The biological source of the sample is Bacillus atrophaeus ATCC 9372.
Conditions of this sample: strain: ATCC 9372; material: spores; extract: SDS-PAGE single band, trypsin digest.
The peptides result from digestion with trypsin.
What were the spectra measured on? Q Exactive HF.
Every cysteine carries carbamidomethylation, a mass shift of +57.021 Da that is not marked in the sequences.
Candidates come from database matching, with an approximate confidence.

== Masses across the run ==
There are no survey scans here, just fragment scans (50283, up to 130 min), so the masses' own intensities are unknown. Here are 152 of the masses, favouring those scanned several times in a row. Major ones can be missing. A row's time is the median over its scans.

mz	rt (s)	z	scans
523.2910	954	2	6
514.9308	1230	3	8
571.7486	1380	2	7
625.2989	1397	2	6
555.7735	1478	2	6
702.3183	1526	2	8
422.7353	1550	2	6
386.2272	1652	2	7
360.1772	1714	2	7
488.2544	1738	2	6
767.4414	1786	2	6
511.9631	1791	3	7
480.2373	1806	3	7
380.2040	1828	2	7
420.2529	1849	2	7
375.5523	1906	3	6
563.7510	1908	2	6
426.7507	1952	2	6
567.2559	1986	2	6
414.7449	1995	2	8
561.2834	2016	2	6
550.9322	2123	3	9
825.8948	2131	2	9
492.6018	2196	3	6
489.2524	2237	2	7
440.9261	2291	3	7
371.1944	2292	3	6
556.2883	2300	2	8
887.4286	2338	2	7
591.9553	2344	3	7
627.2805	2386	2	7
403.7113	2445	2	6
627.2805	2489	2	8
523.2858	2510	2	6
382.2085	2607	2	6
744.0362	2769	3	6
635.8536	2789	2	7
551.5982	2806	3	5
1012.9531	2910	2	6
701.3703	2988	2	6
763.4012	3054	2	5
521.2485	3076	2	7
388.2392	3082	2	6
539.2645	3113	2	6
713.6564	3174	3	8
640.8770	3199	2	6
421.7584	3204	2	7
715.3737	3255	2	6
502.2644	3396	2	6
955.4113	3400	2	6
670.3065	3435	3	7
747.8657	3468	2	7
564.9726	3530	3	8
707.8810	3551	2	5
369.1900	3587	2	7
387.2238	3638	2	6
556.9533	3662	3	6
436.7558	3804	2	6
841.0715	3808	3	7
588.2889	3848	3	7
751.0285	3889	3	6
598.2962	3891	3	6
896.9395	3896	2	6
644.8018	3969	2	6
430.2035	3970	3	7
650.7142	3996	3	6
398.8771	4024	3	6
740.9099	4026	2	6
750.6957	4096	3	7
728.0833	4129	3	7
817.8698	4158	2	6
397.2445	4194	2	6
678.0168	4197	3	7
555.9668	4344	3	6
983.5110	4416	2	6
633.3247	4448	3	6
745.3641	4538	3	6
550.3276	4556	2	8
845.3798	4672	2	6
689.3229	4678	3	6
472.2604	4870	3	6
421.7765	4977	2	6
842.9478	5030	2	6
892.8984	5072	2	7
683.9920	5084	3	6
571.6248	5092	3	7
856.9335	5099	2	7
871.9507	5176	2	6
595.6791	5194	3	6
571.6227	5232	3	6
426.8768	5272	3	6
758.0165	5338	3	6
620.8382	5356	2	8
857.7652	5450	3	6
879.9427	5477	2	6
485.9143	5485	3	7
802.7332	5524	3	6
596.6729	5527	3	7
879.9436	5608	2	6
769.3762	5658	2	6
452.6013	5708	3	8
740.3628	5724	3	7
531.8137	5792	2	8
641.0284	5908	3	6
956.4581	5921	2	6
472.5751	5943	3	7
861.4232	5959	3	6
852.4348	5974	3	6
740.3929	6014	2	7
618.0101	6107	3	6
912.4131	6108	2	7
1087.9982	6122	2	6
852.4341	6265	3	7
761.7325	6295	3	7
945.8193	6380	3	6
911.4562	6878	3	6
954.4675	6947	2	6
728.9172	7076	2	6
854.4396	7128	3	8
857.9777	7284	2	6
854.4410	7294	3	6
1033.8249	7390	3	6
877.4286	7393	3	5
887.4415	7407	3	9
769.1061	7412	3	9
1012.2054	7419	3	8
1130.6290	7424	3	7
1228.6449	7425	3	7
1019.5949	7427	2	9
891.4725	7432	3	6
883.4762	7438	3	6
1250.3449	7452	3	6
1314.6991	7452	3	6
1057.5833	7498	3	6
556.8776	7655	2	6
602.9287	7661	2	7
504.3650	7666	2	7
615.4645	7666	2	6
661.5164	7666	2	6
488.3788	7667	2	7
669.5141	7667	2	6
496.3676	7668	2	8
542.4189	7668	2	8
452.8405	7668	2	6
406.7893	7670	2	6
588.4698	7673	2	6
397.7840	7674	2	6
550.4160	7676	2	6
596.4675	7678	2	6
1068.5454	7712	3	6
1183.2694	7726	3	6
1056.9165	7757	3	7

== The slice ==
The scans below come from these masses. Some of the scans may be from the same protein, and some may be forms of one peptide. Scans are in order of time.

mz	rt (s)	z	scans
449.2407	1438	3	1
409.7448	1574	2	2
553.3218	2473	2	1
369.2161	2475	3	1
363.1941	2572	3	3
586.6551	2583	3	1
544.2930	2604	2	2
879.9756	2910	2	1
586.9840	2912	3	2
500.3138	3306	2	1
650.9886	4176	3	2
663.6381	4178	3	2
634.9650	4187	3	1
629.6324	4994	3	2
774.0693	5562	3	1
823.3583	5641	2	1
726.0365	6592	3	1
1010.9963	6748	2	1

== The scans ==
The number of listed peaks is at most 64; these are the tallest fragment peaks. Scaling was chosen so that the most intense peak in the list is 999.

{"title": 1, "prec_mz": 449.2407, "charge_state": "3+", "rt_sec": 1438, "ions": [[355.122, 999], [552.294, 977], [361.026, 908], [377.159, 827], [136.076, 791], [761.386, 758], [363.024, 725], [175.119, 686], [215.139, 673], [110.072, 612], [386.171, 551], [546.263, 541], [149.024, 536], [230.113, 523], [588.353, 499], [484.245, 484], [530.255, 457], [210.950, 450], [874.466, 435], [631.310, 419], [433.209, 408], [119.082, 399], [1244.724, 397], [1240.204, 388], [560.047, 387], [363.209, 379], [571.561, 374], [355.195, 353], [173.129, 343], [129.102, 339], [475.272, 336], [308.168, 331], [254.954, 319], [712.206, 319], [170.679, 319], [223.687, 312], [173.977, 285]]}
Top hit: LETQLSKQENR
Est. probability: 0.99
Other contenders: n/a
Assigned peaks: [(552.294, "y9^2"), (761.386, "y6"), (175.119, "y1"), (215.139, "a2"), (546.263, "y4"), (874.466, "y7")]

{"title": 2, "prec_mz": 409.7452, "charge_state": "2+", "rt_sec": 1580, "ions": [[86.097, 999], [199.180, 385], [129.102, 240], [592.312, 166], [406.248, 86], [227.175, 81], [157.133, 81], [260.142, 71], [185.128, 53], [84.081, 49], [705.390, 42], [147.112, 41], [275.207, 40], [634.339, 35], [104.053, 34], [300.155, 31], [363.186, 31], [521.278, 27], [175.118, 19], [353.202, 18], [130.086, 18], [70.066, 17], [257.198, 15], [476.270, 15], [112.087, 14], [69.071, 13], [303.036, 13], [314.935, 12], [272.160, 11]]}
Top hit: LLADMKK
Est. probability: 0.99
Other contenders: n/a
Assigned peaks: [(86.097, "immonium L/I"), (199.180, "a2"), (129.102, "y1-H2O"), (592.312, "y5"), (406.248, "y3"), (227.175, "b2"), (157.133, "internal LA-CO"), (260.142, "internal MK"), (185.128, "internal LA"), (84.081, "immonium K-NH3"), (705.390, "y6"), (147.112, "y1"), (275.207, "y2"), (104.053, "immonium M"), (300.155, "internal LAD"), (521.278, "y4"), (353.202, "y6^2"), (130.086, "y1-NH3"), (257.198, "y2-H2O")]

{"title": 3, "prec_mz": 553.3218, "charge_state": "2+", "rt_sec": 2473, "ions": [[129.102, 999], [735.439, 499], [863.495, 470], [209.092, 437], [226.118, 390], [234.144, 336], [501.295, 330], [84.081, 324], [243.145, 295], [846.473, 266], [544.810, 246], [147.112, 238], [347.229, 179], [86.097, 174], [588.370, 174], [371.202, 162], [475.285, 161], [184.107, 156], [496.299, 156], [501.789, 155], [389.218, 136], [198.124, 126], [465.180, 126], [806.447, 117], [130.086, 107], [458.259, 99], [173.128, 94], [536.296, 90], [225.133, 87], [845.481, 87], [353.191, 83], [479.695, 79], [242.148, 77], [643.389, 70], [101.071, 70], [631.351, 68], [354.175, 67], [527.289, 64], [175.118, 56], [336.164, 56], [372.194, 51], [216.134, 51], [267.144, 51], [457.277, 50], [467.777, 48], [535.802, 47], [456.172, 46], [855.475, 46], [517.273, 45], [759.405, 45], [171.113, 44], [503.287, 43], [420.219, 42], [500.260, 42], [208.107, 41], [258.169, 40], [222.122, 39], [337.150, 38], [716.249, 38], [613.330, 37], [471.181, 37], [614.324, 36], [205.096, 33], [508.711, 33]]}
Top hit: NKQFIQLSK
Est. probability: 0.99
Other contenders: n/a
Assigned peaks: [(129.102, "y1-H2O"), (735.439, "y6"), (863.495, "y7"), (226.118, "b2-NH3"), (234.144, "y2"), (84.081, "immonium K-NH3"), (243.145, "b2"), (846.473, "y7-NH3"), (544.810, "p-NH3^2"), (147.112, "y1"), (347.229, "y3"), (86.097, "immonium L/I"), (588.370, "y5"), (371.202, "b3"), (475.285, "y4"), (496.299, "y8^2"), (389.218, "internal QFI"), (130.086, "y1-NH3"), (458.259, "y4-NH3"), (225.133, "b2-H2O"), (845.481, "y7-H2O"), (353.191, "b3-H2O"), (242.148, "internal IQ"), (101.071, "immonium Q"), (631.351, "b5"), (354.175, "b3-NH3"), (216.134, "y2-H2O"), (457.277, "y4-H2O"), (855.475, "b7-NH3"), (517.273, "internal QFIQ"), (759.405, "b6"), (500.260, "b4-H2O"), (614.324, "b5-NH3")]

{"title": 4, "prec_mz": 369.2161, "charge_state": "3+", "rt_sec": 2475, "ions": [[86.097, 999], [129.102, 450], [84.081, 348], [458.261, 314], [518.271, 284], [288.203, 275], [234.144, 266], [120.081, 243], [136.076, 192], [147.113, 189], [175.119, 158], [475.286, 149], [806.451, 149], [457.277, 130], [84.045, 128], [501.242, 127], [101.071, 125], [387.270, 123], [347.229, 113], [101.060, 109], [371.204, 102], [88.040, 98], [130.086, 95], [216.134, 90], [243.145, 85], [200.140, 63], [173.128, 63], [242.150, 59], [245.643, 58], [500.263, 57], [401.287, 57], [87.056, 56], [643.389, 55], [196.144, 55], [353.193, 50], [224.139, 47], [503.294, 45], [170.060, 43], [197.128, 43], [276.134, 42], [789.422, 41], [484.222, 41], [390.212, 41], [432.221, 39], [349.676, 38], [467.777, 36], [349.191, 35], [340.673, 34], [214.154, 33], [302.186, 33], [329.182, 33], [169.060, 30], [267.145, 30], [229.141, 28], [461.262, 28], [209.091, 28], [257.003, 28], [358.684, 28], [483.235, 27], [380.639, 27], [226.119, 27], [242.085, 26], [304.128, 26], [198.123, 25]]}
The same neutral mass as scan 3, in a different charge state and at about the same time. The peaks in common include scan 3's b2, b3, y1, y2, y3 and y4.
Top hit: NKQFIQLSK
Est. probability: 0.99
Other contenders: n/a
Assigned peaks: [(86.097, "immonium L/I"), (129.102, "y1-H2O"), (84.081, "immonium K-NH3"), (458.261, "y4-NH3"), (518.271, "b4"), (234.144, "y2"), (120.081, "immonium F"), (147.113, "y1"), (475.286, "y4"), (457.277, "y4-H2O"), (84.045, "immonium Q-NH3"), (501.242, "b4-NH3"), (101.071, "immonium Q"), (347.229, "y3"), (371.204, "b3"), (130.086, "y1-NH3"), (216.134, "y2-H2O"), (243.145, "b2"), (242.150, "internal IQ"), (500.263, "b4-H2O"), (87.056, "a1"), (353.193, "b3-H2O"), (276.134, "internal QF"), (214.154, "internal IQ-CO"), (329.182, "internal QLS"), (229.141, "y4-H2O^2"), (226.119, "b2-NH3")]

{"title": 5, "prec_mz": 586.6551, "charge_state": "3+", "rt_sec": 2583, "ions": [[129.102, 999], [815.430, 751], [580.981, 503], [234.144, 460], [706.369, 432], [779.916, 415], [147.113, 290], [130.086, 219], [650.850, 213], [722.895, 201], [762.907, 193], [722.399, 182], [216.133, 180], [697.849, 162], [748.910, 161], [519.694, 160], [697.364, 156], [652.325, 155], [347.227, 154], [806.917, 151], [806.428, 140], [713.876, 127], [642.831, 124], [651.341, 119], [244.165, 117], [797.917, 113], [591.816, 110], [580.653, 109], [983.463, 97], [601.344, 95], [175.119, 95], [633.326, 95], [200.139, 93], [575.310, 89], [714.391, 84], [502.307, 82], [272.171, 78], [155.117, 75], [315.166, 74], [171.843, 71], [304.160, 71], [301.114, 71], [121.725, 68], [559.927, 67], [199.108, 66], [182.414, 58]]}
Top hit: KADQNGGIRLETQLSK
Est. probability: 0.99
Other contenders: n/a
Assigned peaks: [(129.102, "y1-H2O"), (815.430, "y15^2"), (580.981, "p-NH3^3"), (234.144, "y2"), (706.369, "b13^2"), (779.916, "y14^2"), (147.113, "y1"), (130.086, "y1-NH3"), (722.895, "y13^2 isotope"), (762.907, "b14^2"), (722.399, "y13^2"), (216.133, "y2-H2O"), (697.849, "b13-NH3^2"), (697.364, "b13-H2O^2"), (347.227, "y3"), (806.917, "y15-NH3^2"), (806.428, "b15^2"), (713.876, "y13-NH3^2"), (797.917, "b15-NH3^2"), (591.816, "b11^2"), (580.653, "p-H2O^3"), (601.344, "y11^2"), (633.326, "b12-H2O^2"), (200.139, "b2"), (315.166, "b3")]

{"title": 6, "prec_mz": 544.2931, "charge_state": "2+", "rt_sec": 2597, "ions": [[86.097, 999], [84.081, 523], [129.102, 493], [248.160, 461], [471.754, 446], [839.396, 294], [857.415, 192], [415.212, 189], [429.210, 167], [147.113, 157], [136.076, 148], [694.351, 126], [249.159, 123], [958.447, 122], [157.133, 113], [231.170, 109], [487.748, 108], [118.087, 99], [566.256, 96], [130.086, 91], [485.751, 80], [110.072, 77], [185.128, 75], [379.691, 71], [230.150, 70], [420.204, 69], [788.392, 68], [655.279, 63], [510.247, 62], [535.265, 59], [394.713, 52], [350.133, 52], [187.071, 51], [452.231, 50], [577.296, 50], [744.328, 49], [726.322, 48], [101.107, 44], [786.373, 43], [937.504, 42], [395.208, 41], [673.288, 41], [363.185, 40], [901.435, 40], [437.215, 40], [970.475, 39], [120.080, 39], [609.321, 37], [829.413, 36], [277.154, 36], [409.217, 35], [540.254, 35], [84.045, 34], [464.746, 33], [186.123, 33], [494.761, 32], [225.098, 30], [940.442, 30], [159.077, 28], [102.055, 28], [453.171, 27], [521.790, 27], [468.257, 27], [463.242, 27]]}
Top hit: IADHEKYIV
Est. probability: 0.99
Other contenders: n/a
Assigned peaks: [(86.097, "immonium L/I"), (84.081, "immonium K-NH3"), (839.396, "b7-H2O"), (857.415, "b7"), (429.210, "b7^2"), (136.076, "immonium Y"), (694.351, "b6"), (249.159, "internal YI-CO"), (157.133, "a2"), (231.170, "y2"), (487.748, "y8^2"), (118.087, "y1"), (566.256, "b5"), (485.751, "b8^2"), (110.072, "immonium H"), (185.128, "b2"), (420.204, "b7-H2O^2"), (187.071, "internal AD"), (452.231, "y7^2"), (101.107, "immonium K"), (437.215, "b4"), (829.413, "a7"), (277.154, "internal YI"), (409.217, "a4"), (84.045, "immonium E-H2O"), (159.077, "internal AD-CO"), (102.055, "immonium E"), (453.171, "internal ADHE")]

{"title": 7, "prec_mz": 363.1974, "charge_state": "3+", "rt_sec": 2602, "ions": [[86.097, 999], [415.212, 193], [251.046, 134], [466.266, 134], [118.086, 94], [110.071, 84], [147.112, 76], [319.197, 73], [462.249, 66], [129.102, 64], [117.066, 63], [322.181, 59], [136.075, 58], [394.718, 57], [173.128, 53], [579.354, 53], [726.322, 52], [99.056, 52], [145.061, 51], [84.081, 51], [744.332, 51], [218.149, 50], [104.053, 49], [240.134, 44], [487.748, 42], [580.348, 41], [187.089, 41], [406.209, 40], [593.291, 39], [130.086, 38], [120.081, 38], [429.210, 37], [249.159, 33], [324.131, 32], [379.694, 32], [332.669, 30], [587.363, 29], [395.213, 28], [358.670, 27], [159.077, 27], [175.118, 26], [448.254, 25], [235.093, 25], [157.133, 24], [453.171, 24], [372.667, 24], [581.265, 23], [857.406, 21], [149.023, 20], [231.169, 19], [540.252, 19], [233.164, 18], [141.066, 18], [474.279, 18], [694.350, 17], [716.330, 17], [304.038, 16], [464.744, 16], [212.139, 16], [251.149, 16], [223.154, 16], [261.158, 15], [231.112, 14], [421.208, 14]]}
Same neutral mass as scan 6, in a different charge state and at about the same time. Shared peaks include scan 6's b6, b7, b7^2, y1, y2 and y8^2.
Top hit: IADHEKYIV
Est. probability: 0.99
Other contenders: n/a
Assigned peaks: [(86.097, "immonium L/I"), (118.086, "y1"), (110.071, "immonium H"), (136.075, "immonium Y"), (394.718, "y6^2"), (84.081, "immonium K-NH3"), (487.748, "y8^2"), (429.210, "b7^2"), (324.131, "internal ADH"), (157.133, "a2"), (453.171, "internal ADHE"), (857.406, "b7"), (231.169, "y2"), (694.350, "b6"), (421.208, "internal EKY")]

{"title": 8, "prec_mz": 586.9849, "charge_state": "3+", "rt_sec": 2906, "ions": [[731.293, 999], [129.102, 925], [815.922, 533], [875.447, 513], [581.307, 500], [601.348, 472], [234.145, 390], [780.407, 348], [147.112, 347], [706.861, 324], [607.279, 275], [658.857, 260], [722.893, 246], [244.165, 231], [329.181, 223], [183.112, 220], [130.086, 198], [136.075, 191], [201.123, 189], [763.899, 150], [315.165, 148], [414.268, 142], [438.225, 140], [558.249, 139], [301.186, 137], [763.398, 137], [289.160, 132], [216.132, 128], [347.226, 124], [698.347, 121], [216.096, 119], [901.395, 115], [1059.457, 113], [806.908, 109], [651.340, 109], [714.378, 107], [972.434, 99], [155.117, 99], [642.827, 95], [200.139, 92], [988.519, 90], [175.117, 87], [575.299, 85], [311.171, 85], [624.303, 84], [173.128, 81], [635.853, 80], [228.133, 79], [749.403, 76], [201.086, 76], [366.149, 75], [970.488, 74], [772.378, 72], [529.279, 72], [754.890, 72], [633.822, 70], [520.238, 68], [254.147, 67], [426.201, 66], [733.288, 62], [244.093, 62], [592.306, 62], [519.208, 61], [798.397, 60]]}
Against scan 5, the neutral mass is about 0.99 Da heavier. Shared peaks include scan 5's b2, b3, y1, y2, y3 and y11^2. Moved by the same mass, divided by the ion's charge: scan 5's b11^2 to 592.306, b13^2 to 706.861, b14^2 to 763.398, b15^2 to 806.908, y13^2 to 722.893.
Top hit: KADQN[Deamidated]GGIRLETQLSK
Est. probability: 0.99
Other contenders: n/a
Assigned peaks: [(129.102, "y1-H2O"), (815.922, "y15^2"), (581.307, "p-NH3^3"), (601.348, "y11^2"), (234.145, "y2"), (780.407, "y14^2"), (147.112, "y1"), (706.861, "b13^2"), (658.857, "y12^2"), (722.893, "y13^2"), (329.181, "internal QLS"), (183.112, "b2-NH3"), (130.086, "y1-NH3"), (201.123, "internal LS"), (763.899, "b14^2 isotope"), (315.165, "b3"), (558.249, "b5"), (763.398, "b14^2"), (216.132, "y2-H2O"), (347.226, "y3"), (698.347, "b13-NH3^2"), (216.096, "internal DQ-CO"), (806.908, "b15^2"), (714.378, "y13-NH3^2"), (642.827, "b12^2"), (200.139, "b2"), (311.171, "internal QLS-H2O"), (173.128, "internal LS-CO"), (228.133, "internal GGI"), (754.890, "b14-NH3^2"), (633.822, "b12-H2O^2"), (426.201, "b4-NH3"), (244.093, "internal DQ"), (592.306, "b11^2"), (798.397, "b15-NH3^2")]

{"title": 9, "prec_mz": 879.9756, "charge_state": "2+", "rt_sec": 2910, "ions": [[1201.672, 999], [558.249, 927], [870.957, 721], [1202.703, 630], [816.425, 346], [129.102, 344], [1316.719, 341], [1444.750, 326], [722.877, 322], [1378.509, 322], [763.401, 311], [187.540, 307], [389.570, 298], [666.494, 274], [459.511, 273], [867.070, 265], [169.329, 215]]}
Same neutral mass as scan 8, in a different charge state and at about the same time. Recurring here: that scan's b5, b14^2 and y13^2.
Top hit: KADQN[Deamidated]GGIRLETQLSK
Est. probability: 0.80
Other contenders: none of these [0.20]
Assigned peaks: [(1201.672, "y11"), (558.249, "b5"), (870.957, "p-H2O^2"), (129.102, "y1-H2O"), (1316.719, "y12"), (1444.750, "y13"), (722.877, "y13^2"), (763.401, "b14^2")]

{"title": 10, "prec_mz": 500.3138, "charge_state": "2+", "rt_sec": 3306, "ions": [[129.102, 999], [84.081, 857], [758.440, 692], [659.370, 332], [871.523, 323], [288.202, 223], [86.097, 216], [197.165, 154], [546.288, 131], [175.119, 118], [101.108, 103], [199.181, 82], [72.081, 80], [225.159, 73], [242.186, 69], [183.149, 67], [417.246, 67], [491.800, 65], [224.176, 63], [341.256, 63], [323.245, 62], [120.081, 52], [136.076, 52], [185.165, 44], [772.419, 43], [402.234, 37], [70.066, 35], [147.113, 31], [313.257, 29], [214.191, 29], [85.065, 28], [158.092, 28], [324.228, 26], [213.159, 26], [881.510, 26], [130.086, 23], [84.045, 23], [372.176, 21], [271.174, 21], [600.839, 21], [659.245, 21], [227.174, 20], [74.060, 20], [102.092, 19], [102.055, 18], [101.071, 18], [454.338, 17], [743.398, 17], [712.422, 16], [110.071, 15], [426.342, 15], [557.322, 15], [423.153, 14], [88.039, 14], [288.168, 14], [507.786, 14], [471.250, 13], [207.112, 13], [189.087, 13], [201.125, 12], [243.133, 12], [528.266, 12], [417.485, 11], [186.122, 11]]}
Top hit: KLVLEEIR
Est. probability: 0.99
Other contenders: n/a
Assigned peaks: [(84.081, "immonium K-NH3"), (758.440, "y6"), (659.370, "y5"), (871.523, "y7"), (288.202, "y2"), (86.097, "immonium L/I"), (546.288, "y4"), (175.119, "y1"), (101.108, "a1"), (72.081, "immonium V"), (225.159, "b2-NH3"), (242.186, "b2"), (417.246, "y3"), (491.800, "p-NH3^2"), (224.176, "b2-H2O"), (341.256, "b3"), (323.245, "b3-H2O"), (185.165, "internal LV-CO"), (313.257, "a3"), (214.191, "a2"), (158.092, "y1-NH3"), (324.228, "b3-NH3"), (213.159, "internal LV"), (84.045, "immonium E-H2O"), (372.176, "internal LEE"), (271.174, "y2-NH3"), (102.055, "immonium E"), (454.338, "b4"), (712.422, "b6"), (426.342, "a4"), (243.133, "internal LE")]

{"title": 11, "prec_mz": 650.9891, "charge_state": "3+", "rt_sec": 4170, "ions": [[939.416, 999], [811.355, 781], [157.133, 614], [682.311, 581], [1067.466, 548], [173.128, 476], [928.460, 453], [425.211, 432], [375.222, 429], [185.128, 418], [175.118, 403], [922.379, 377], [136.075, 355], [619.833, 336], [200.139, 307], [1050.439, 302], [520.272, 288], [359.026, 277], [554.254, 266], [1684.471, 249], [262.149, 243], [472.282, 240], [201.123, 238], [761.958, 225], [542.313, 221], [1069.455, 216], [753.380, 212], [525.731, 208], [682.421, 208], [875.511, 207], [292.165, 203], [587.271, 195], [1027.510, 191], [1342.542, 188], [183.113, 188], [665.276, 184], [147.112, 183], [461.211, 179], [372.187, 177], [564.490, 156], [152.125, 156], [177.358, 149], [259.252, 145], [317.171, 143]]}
Top hit: ALTNSGINIQQEQEYSR
Est. probability: 0.99
Other contenders: n/a
Assigned peaks: [(939.416, "y7"), (811.355, "y6"), (157.133, "a2"), (682.311, "y5"), (1067.466, "y8"), (425.211, "y3"), (185.128, "b2"), (175.118, "y1"), (922.379, "y7-NH3"), (136.075, "immonium Y"), (1050.439, "y8-NH3"), (554.254, "y4"), (262.149, "y2"), (753.380, "b8-H2O"), (525.731, "y8-NH3^2"), (665.276, "y5-NH3"), (461.211, "y7-H2O^2"), (372.187, "internal NSGI")]

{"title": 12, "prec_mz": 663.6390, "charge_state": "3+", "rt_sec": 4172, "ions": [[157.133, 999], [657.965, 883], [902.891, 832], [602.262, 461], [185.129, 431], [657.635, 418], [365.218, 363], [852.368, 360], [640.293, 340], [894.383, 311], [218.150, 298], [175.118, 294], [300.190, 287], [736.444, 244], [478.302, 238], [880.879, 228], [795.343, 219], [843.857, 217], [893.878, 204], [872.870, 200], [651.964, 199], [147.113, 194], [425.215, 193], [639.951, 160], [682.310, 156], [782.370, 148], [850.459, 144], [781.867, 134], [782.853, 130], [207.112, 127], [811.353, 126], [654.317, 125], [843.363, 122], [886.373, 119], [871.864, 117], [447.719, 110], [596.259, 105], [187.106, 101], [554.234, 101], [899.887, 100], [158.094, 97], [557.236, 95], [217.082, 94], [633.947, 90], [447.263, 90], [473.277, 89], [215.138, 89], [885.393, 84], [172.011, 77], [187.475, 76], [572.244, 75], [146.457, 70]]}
Top hit: ALTNSGINIQQEQEYSR with a calcium ion in place of two protons (+37.947 Da) (unlocalised)
Est. probability: 0.40
Other contenders: none of these [0.60]
Assigned peaks: [(157.133, "a2"), (657.965, "p-NH3^3"), (902.891, "y15^2"), (602.262, "y15^3"), (185.129, "b2"), (657.635, "p-H2O^3"), (852.368, "y14^2"), (894.383, "y15-NH3^2"), (175.118, "y1"), (795.343, "y13^2"), (843.857, "y14-NH3^2"), (893.878, "y15-H2O^2"), (425.215, "y3"), (682.310, "y5"), (843.363, "y14-H2O^2"), (158.094, "y1-NH3"), (215.138, "internal LT")]

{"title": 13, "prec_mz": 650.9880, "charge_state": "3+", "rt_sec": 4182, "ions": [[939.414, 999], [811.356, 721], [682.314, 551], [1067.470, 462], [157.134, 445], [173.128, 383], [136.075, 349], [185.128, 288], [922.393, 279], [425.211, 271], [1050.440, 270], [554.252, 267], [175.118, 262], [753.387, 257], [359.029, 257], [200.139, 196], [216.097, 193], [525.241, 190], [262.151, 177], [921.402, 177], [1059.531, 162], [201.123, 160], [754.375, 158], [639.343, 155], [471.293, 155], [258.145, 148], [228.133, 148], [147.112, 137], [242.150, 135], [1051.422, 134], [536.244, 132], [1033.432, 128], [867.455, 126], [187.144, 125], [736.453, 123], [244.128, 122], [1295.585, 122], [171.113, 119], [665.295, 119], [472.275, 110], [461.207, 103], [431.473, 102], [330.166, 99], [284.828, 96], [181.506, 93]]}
The same precursor as scan 11 and at about the same time. Shared peaks include scan 11's y1, y2, y3, y4, y5, y6, y7 and y8.
Top hit: ALTNSGINIQQEQEYSR
Est. probability: 0.99
Other contenders: n/a
Assigned peaks: [(939.414, "y7"), (811.356, "y6"), (682.314, "y5"), (1067.470, "y8"), (157.134, "a2"), (136.075, "immonium Y"), (185.128, "b2"), (922.393, "y7-NH3"), (425.211, "y3"), (1050.440, "y8-NH3"), (554.252, "y4"), (175.118, "y1"), (753.387, "b8-H2O"), (200.139, "internal IN-CO"), (216.097, "internal TN"), (525.241, "y8-H2O^2"), (262.151, "y2"), (921.402, "y7-H2O"), (754.375, "b8-NH3"), (639.343, "b7-H2O"), (258.145, "internal SGI"), (228.133, "internal IN"), (242.150, "internal IQ"), (536.244, "y4-H2O"), (867.455, "b9-NH3"), (171.113, "internal GI"), (665.295, "y5-NH3"), (461.207, "y7-H2O^2")]

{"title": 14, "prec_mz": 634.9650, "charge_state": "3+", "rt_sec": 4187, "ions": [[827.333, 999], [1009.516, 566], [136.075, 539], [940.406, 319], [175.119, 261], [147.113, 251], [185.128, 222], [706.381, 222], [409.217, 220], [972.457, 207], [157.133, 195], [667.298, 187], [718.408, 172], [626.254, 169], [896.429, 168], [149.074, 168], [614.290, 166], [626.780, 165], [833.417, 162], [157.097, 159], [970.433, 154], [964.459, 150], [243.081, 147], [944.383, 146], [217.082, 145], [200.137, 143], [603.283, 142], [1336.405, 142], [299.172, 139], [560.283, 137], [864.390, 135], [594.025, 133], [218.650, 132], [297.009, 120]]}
Top hit: LKEMM[Oxidation]TNVICEESFR
Est. probability: 0.45
Other contenders: LKEM[Oxidation]MTNVICEESFR [0.40]
Assigned peaks (first sequence): [(827.333, "y6"), (940.406, "y7"), (175.119, "y1"), (409.217, "y3"), (667.298, "y5"), (864.390, "b7")]

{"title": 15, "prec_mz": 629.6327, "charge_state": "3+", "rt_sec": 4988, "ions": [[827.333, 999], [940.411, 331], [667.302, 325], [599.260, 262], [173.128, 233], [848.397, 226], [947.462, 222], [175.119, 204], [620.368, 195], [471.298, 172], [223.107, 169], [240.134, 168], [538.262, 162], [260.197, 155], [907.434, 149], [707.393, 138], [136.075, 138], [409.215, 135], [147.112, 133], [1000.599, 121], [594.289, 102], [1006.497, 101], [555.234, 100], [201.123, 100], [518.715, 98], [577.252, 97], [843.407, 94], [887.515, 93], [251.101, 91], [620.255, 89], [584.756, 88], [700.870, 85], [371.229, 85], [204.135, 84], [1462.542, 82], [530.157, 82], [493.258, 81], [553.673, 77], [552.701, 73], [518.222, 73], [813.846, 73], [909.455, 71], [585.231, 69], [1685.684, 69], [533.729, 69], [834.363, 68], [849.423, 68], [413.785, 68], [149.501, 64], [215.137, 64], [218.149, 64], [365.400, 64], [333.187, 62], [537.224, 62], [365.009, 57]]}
Top hit: LKEMMTNVICEESFR
Est. probability: 0.99
Other contenders: n/a
Assigned peaks: [(827.333, "y6"), (940.411, "y7"), (667.302, "y5"), (848.397, "b7"), (947.462, "b8"), (175.119, "y1"), (538.262, "y4"), (409.215, "y3"), (371.229, "b3")]

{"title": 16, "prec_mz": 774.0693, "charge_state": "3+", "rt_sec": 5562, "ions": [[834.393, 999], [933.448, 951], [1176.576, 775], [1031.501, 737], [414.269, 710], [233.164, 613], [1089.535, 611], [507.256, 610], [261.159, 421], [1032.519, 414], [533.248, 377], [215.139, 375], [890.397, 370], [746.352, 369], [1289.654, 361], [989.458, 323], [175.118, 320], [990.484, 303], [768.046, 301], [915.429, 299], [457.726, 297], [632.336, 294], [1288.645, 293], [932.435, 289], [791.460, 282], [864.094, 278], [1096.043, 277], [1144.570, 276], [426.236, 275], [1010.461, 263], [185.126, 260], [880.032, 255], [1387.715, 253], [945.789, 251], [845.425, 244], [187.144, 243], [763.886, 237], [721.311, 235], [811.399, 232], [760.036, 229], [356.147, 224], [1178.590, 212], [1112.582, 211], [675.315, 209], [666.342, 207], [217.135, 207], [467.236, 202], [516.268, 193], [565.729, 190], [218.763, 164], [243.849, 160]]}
Top hit: RIEEM[Oxidation]AVSVLSGVVSDEAERK
Est. probability: 0.99
Other contenders: n/a
Assigned peaks: [(834.393, "y7"), (933.448, "y8"), (1176.576, "y11"), (1031.501, "b9"), (1089.535, "y10"), (507.256, "b9-H2O^2"), (1032.519, "y9"), (746.352, "b6"), (1289.654, "y12"), (768.046, "p-H2O^3"), (915.429, "b8-NH3"), (457.726, "b8-H2O^2"), (632.336, "y5"), (1288.645, "b12"), (932.435, "b8"), (1387.715, "b13"), (845.425, "b7"), (675.315, "b5"), (467.236, "y8^2"), (516.268, "b9^2")]

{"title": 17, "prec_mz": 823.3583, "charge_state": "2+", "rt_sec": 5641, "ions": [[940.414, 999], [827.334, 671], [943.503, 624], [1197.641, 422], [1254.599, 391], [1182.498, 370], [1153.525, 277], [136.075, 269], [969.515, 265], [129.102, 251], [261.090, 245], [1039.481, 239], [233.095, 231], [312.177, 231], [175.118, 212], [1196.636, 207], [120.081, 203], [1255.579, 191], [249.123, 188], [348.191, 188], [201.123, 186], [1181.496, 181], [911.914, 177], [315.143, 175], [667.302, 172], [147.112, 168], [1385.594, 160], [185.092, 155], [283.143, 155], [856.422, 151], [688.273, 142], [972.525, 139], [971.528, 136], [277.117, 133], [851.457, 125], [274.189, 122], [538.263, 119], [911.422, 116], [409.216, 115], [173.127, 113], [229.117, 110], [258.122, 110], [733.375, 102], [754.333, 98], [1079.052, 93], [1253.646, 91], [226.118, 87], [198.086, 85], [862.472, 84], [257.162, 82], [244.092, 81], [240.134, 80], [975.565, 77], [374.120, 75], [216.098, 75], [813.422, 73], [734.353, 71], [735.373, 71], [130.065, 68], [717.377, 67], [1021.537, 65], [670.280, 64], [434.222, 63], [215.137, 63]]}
Compared with scan 15, the neutral mass is about 241.17 Da lighter. Shared peaks include that scan's y1, y3, y4, y5, y6 and y7.
Top hit: EMMTNVICEESFR
Est. probability: 0.99
Other contenders: n/a
Assigned peaks: [(940.414, "y7"), (827.334, "y6"), (1153.525, "y9"), (261.090, "b2"), (1039.481, "y8"), (233.095, "a2"), (175.118, "y1"), (120.081, "immonium F"), (667.302, "y5"), (688.273, "b6-H2O"), (538.263, "y4"), (409.216, "y3"), (374.120, "b3-H2O")]

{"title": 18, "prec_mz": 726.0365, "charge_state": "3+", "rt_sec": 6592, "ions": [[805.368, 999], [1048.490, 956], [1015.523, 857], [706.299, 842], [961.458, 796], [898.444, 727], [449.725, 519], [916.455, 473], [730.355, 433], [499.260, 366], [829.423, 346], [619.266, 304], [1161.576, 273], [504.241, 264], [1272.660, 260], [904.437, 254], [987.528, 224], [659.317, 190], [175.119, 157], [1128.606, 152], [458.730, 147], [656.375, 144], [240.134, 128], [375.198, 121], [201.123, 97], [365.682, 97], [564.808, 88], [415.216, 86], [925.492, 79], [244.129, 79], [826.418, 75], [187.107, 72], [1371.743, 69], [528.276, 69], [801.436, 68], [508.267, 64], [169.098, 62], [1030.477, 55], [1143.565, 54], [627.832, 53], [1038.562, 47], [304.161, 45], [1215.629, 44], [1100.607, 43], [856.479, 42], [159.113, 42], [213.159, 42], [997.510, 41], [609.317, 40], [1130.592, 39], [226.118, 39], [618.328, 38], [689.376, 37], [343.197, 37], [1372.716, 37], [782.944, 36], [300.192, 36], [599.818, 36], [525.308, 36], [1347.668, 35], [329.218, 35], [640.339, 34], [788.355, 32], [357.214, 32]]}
Top hit: RIEEMAVSVLSGVVSDEAER
Est. probability: 0.99
Other contenders: n/a
Assigned peaks: [(805.368, "y7"), (1048.490, "y10"), (1015.523, "b9"), (706.299, "y6"), (961.458, "y9"), (898.444, "b8-H2O"), (449.725, "b8-H2O^2"), (916.455, "b8"), (730.355, "b6"), (499.260, "b9-H2O^2"), (829.423, "b7"), (619.266, "y5"), (1161.576, "y11"), (504.241, "y4"), (1272.660, "b12"), (904.437, "y8"), (987.528, "a9"), (659.317, "b5"), (175.119, "y1"), (1128.606, "b10"), (458.730, "b8^2"), (375.198, "y3"), (201.123, "internal LS"), (365.682, "b6^2"), (564.808, "b10^2"), (415.216, "b7^2"), (244.129, "internal SGV"), (187.107, "internal VS"), (528.276, "b4"), (508.267, "b9^2"), (169.098, "internal VS-H2O"), (1030.477, "y10-H2O"), (1143.565, "y11-H2O"), (627.832, "b12-H2O^2"), (304.161, "y2"), (1215.629, "b11"), (1100.607, "a10"), (159.113, "internal VS-CO"), (213.159, "internal VL"), (997.510, "b9-H2O"), (226.118, "internal SGV-H2O"), (343.197, "internal SGVV"), (300.192, "internal SVL"), (1347.668, "y13"), (357.214, "internal AVSV")]

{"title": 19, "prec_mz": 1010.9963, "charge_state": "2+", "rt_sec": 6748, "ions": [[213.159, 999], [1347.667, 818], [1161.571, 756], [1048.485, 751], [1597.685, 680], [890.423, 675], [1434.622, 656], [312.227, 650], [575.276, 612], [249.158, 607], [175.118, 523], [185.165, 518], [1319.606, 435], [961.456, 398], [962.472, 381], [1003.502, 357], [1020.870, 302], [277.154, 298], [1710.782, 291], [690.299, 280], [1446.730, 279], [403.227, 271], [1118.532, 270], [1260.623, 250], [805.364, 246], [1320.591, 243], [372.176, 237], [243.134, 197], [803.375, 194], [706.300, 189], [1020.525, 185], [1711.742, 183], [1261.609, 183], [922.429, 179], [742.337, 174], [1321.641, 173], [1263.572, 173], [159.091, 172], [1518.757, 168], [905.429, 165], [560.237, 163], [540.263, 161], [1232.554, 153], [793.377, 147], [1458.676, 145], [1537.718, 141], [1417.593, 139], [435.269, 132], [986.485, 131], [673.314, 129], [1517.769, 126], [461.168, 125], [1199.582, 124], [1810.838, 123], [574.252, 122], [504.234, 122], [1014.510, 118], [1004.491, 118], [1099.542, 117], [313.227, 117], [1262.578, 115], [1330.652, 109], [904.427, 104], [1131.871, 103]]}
Top hit: IEEMAVSVLSGVVSDEAER as its M+1 isotope
Est. probability: 0.99
Other contenders: n/a
Assigned peaks: [(1347.667, "y13"), (1161.571, "y11"), (1048.485, "y10"), (175.118, "y1"), (961.456, "y9"), (1446.730, "y14"), (1260.623, "y12"), (805.364, "y7"), (372.176, "b3"), (243.134, "b2"), (706.300, "y6"), (742.337, "b7-H2O"), (905.429, "y8 isotope"), (673.314, "b6"), (1517.769, "y15"), (461.168, "internal EEMA"), (574.252, "b5"), (504.234, "y4"), (1330.652, "y13-NH3"), (904.427, "y8")]

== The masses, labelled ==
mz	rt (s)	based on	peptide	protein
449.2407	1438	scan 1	LETQLSKQENR	Acyl-CoA dehydrogenase (A0ABM5LUK9)
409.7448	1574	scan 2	LLADMKK	Acyl-CoA dehydrogenase (A0ABM5LUK9)
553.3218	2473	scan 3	NKQFIQLSK	Acyl-CoA dehydrogenase (A0ABM5LUK9)
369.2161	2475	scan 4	NKQFIQLSK	Acyl-CoA dehydrogenase (A0ABM5LUK9)
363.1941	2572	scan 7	IADHEKYIV	Acyl-CoA dehydrogenase (A0ABM5LUK9)
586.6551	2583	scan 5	KADQNGGIRLETQLSK	Acyl-CoA dehydrogenase (A0ABM5LUK9)
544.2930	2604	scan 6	IADHEKYIV	Acyl-CoA dehydrogenase (A0ABM5LUK9)
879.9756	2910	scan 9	KADQN[Deamidated]GGIRLETQLSK (uncertain)	Acyl-CoA dehydrogenase (A0ABM5LUK9), if the peptide is right
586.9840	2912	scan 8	KADQN[Deamidated]GGIRLETQLSK	Acyl-CoA dehydrogenase (A0ABM5LUK9)
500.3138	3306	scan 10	KLVLEEIR	Acyl-CoA dehydrogenase (A0ABM5LUK9)
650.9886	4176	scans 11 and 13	ALTNSGINIQQEQEYSR	Acyl-CoA dehydrogenase (A0ABM5LUK9)
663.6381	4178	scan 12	ALTNSGINIQQEQEYSR + a calcium ion in place of two protons (+37.947 Da) (site open) (only a guess)	Acyl-CoA dehydrogenase (A0ABM5LUK9), if the peptide is right
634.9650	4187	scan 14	LKEMM[Oxidation]TNVICEESFR (site uncertain)	Acyl-CoA dehydrogenase (A0ABM5LUK9)
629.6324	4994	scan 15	LKEMMTNVICEESFR	Acyl-CoA dehydrogenase (A0ABM5LUK9)
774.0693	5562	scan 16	RIEEM[Oxidation]AVSVLSGVVSDEAERK	Acyl-CoA dehydrogenase (A0ABM5LUK9)
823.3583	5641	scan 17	EMMTNVICEESFR	Acyl-CoA dehydrogenase (A0ABM5LUK9)
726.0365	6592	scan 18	RIEEMAVSVLSGVVSDEAER	Acyl-CoA dehydrogenase (A0ABM5LUK9)
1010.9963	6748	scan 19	IEEMAVSVLSGVVSDEAER as its M+1 isotope	Acyl-CoA dehydrogenase (A0ABM5LUK9)

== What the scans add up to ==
- Scans 1, 2, 3, 4, 5, 6, 7, 8, 10, 11, 13, 14, 15, 16, 17, 18 and 19: 12 peptides of Acyl-CoA dehydrogenase (BATR1942_02810, A0ABM5LUK9). These scans cover residues 414-442, 451-474, 500-542 and 563-571 of its 571 residues. Scans 9 and 12 may belong here too.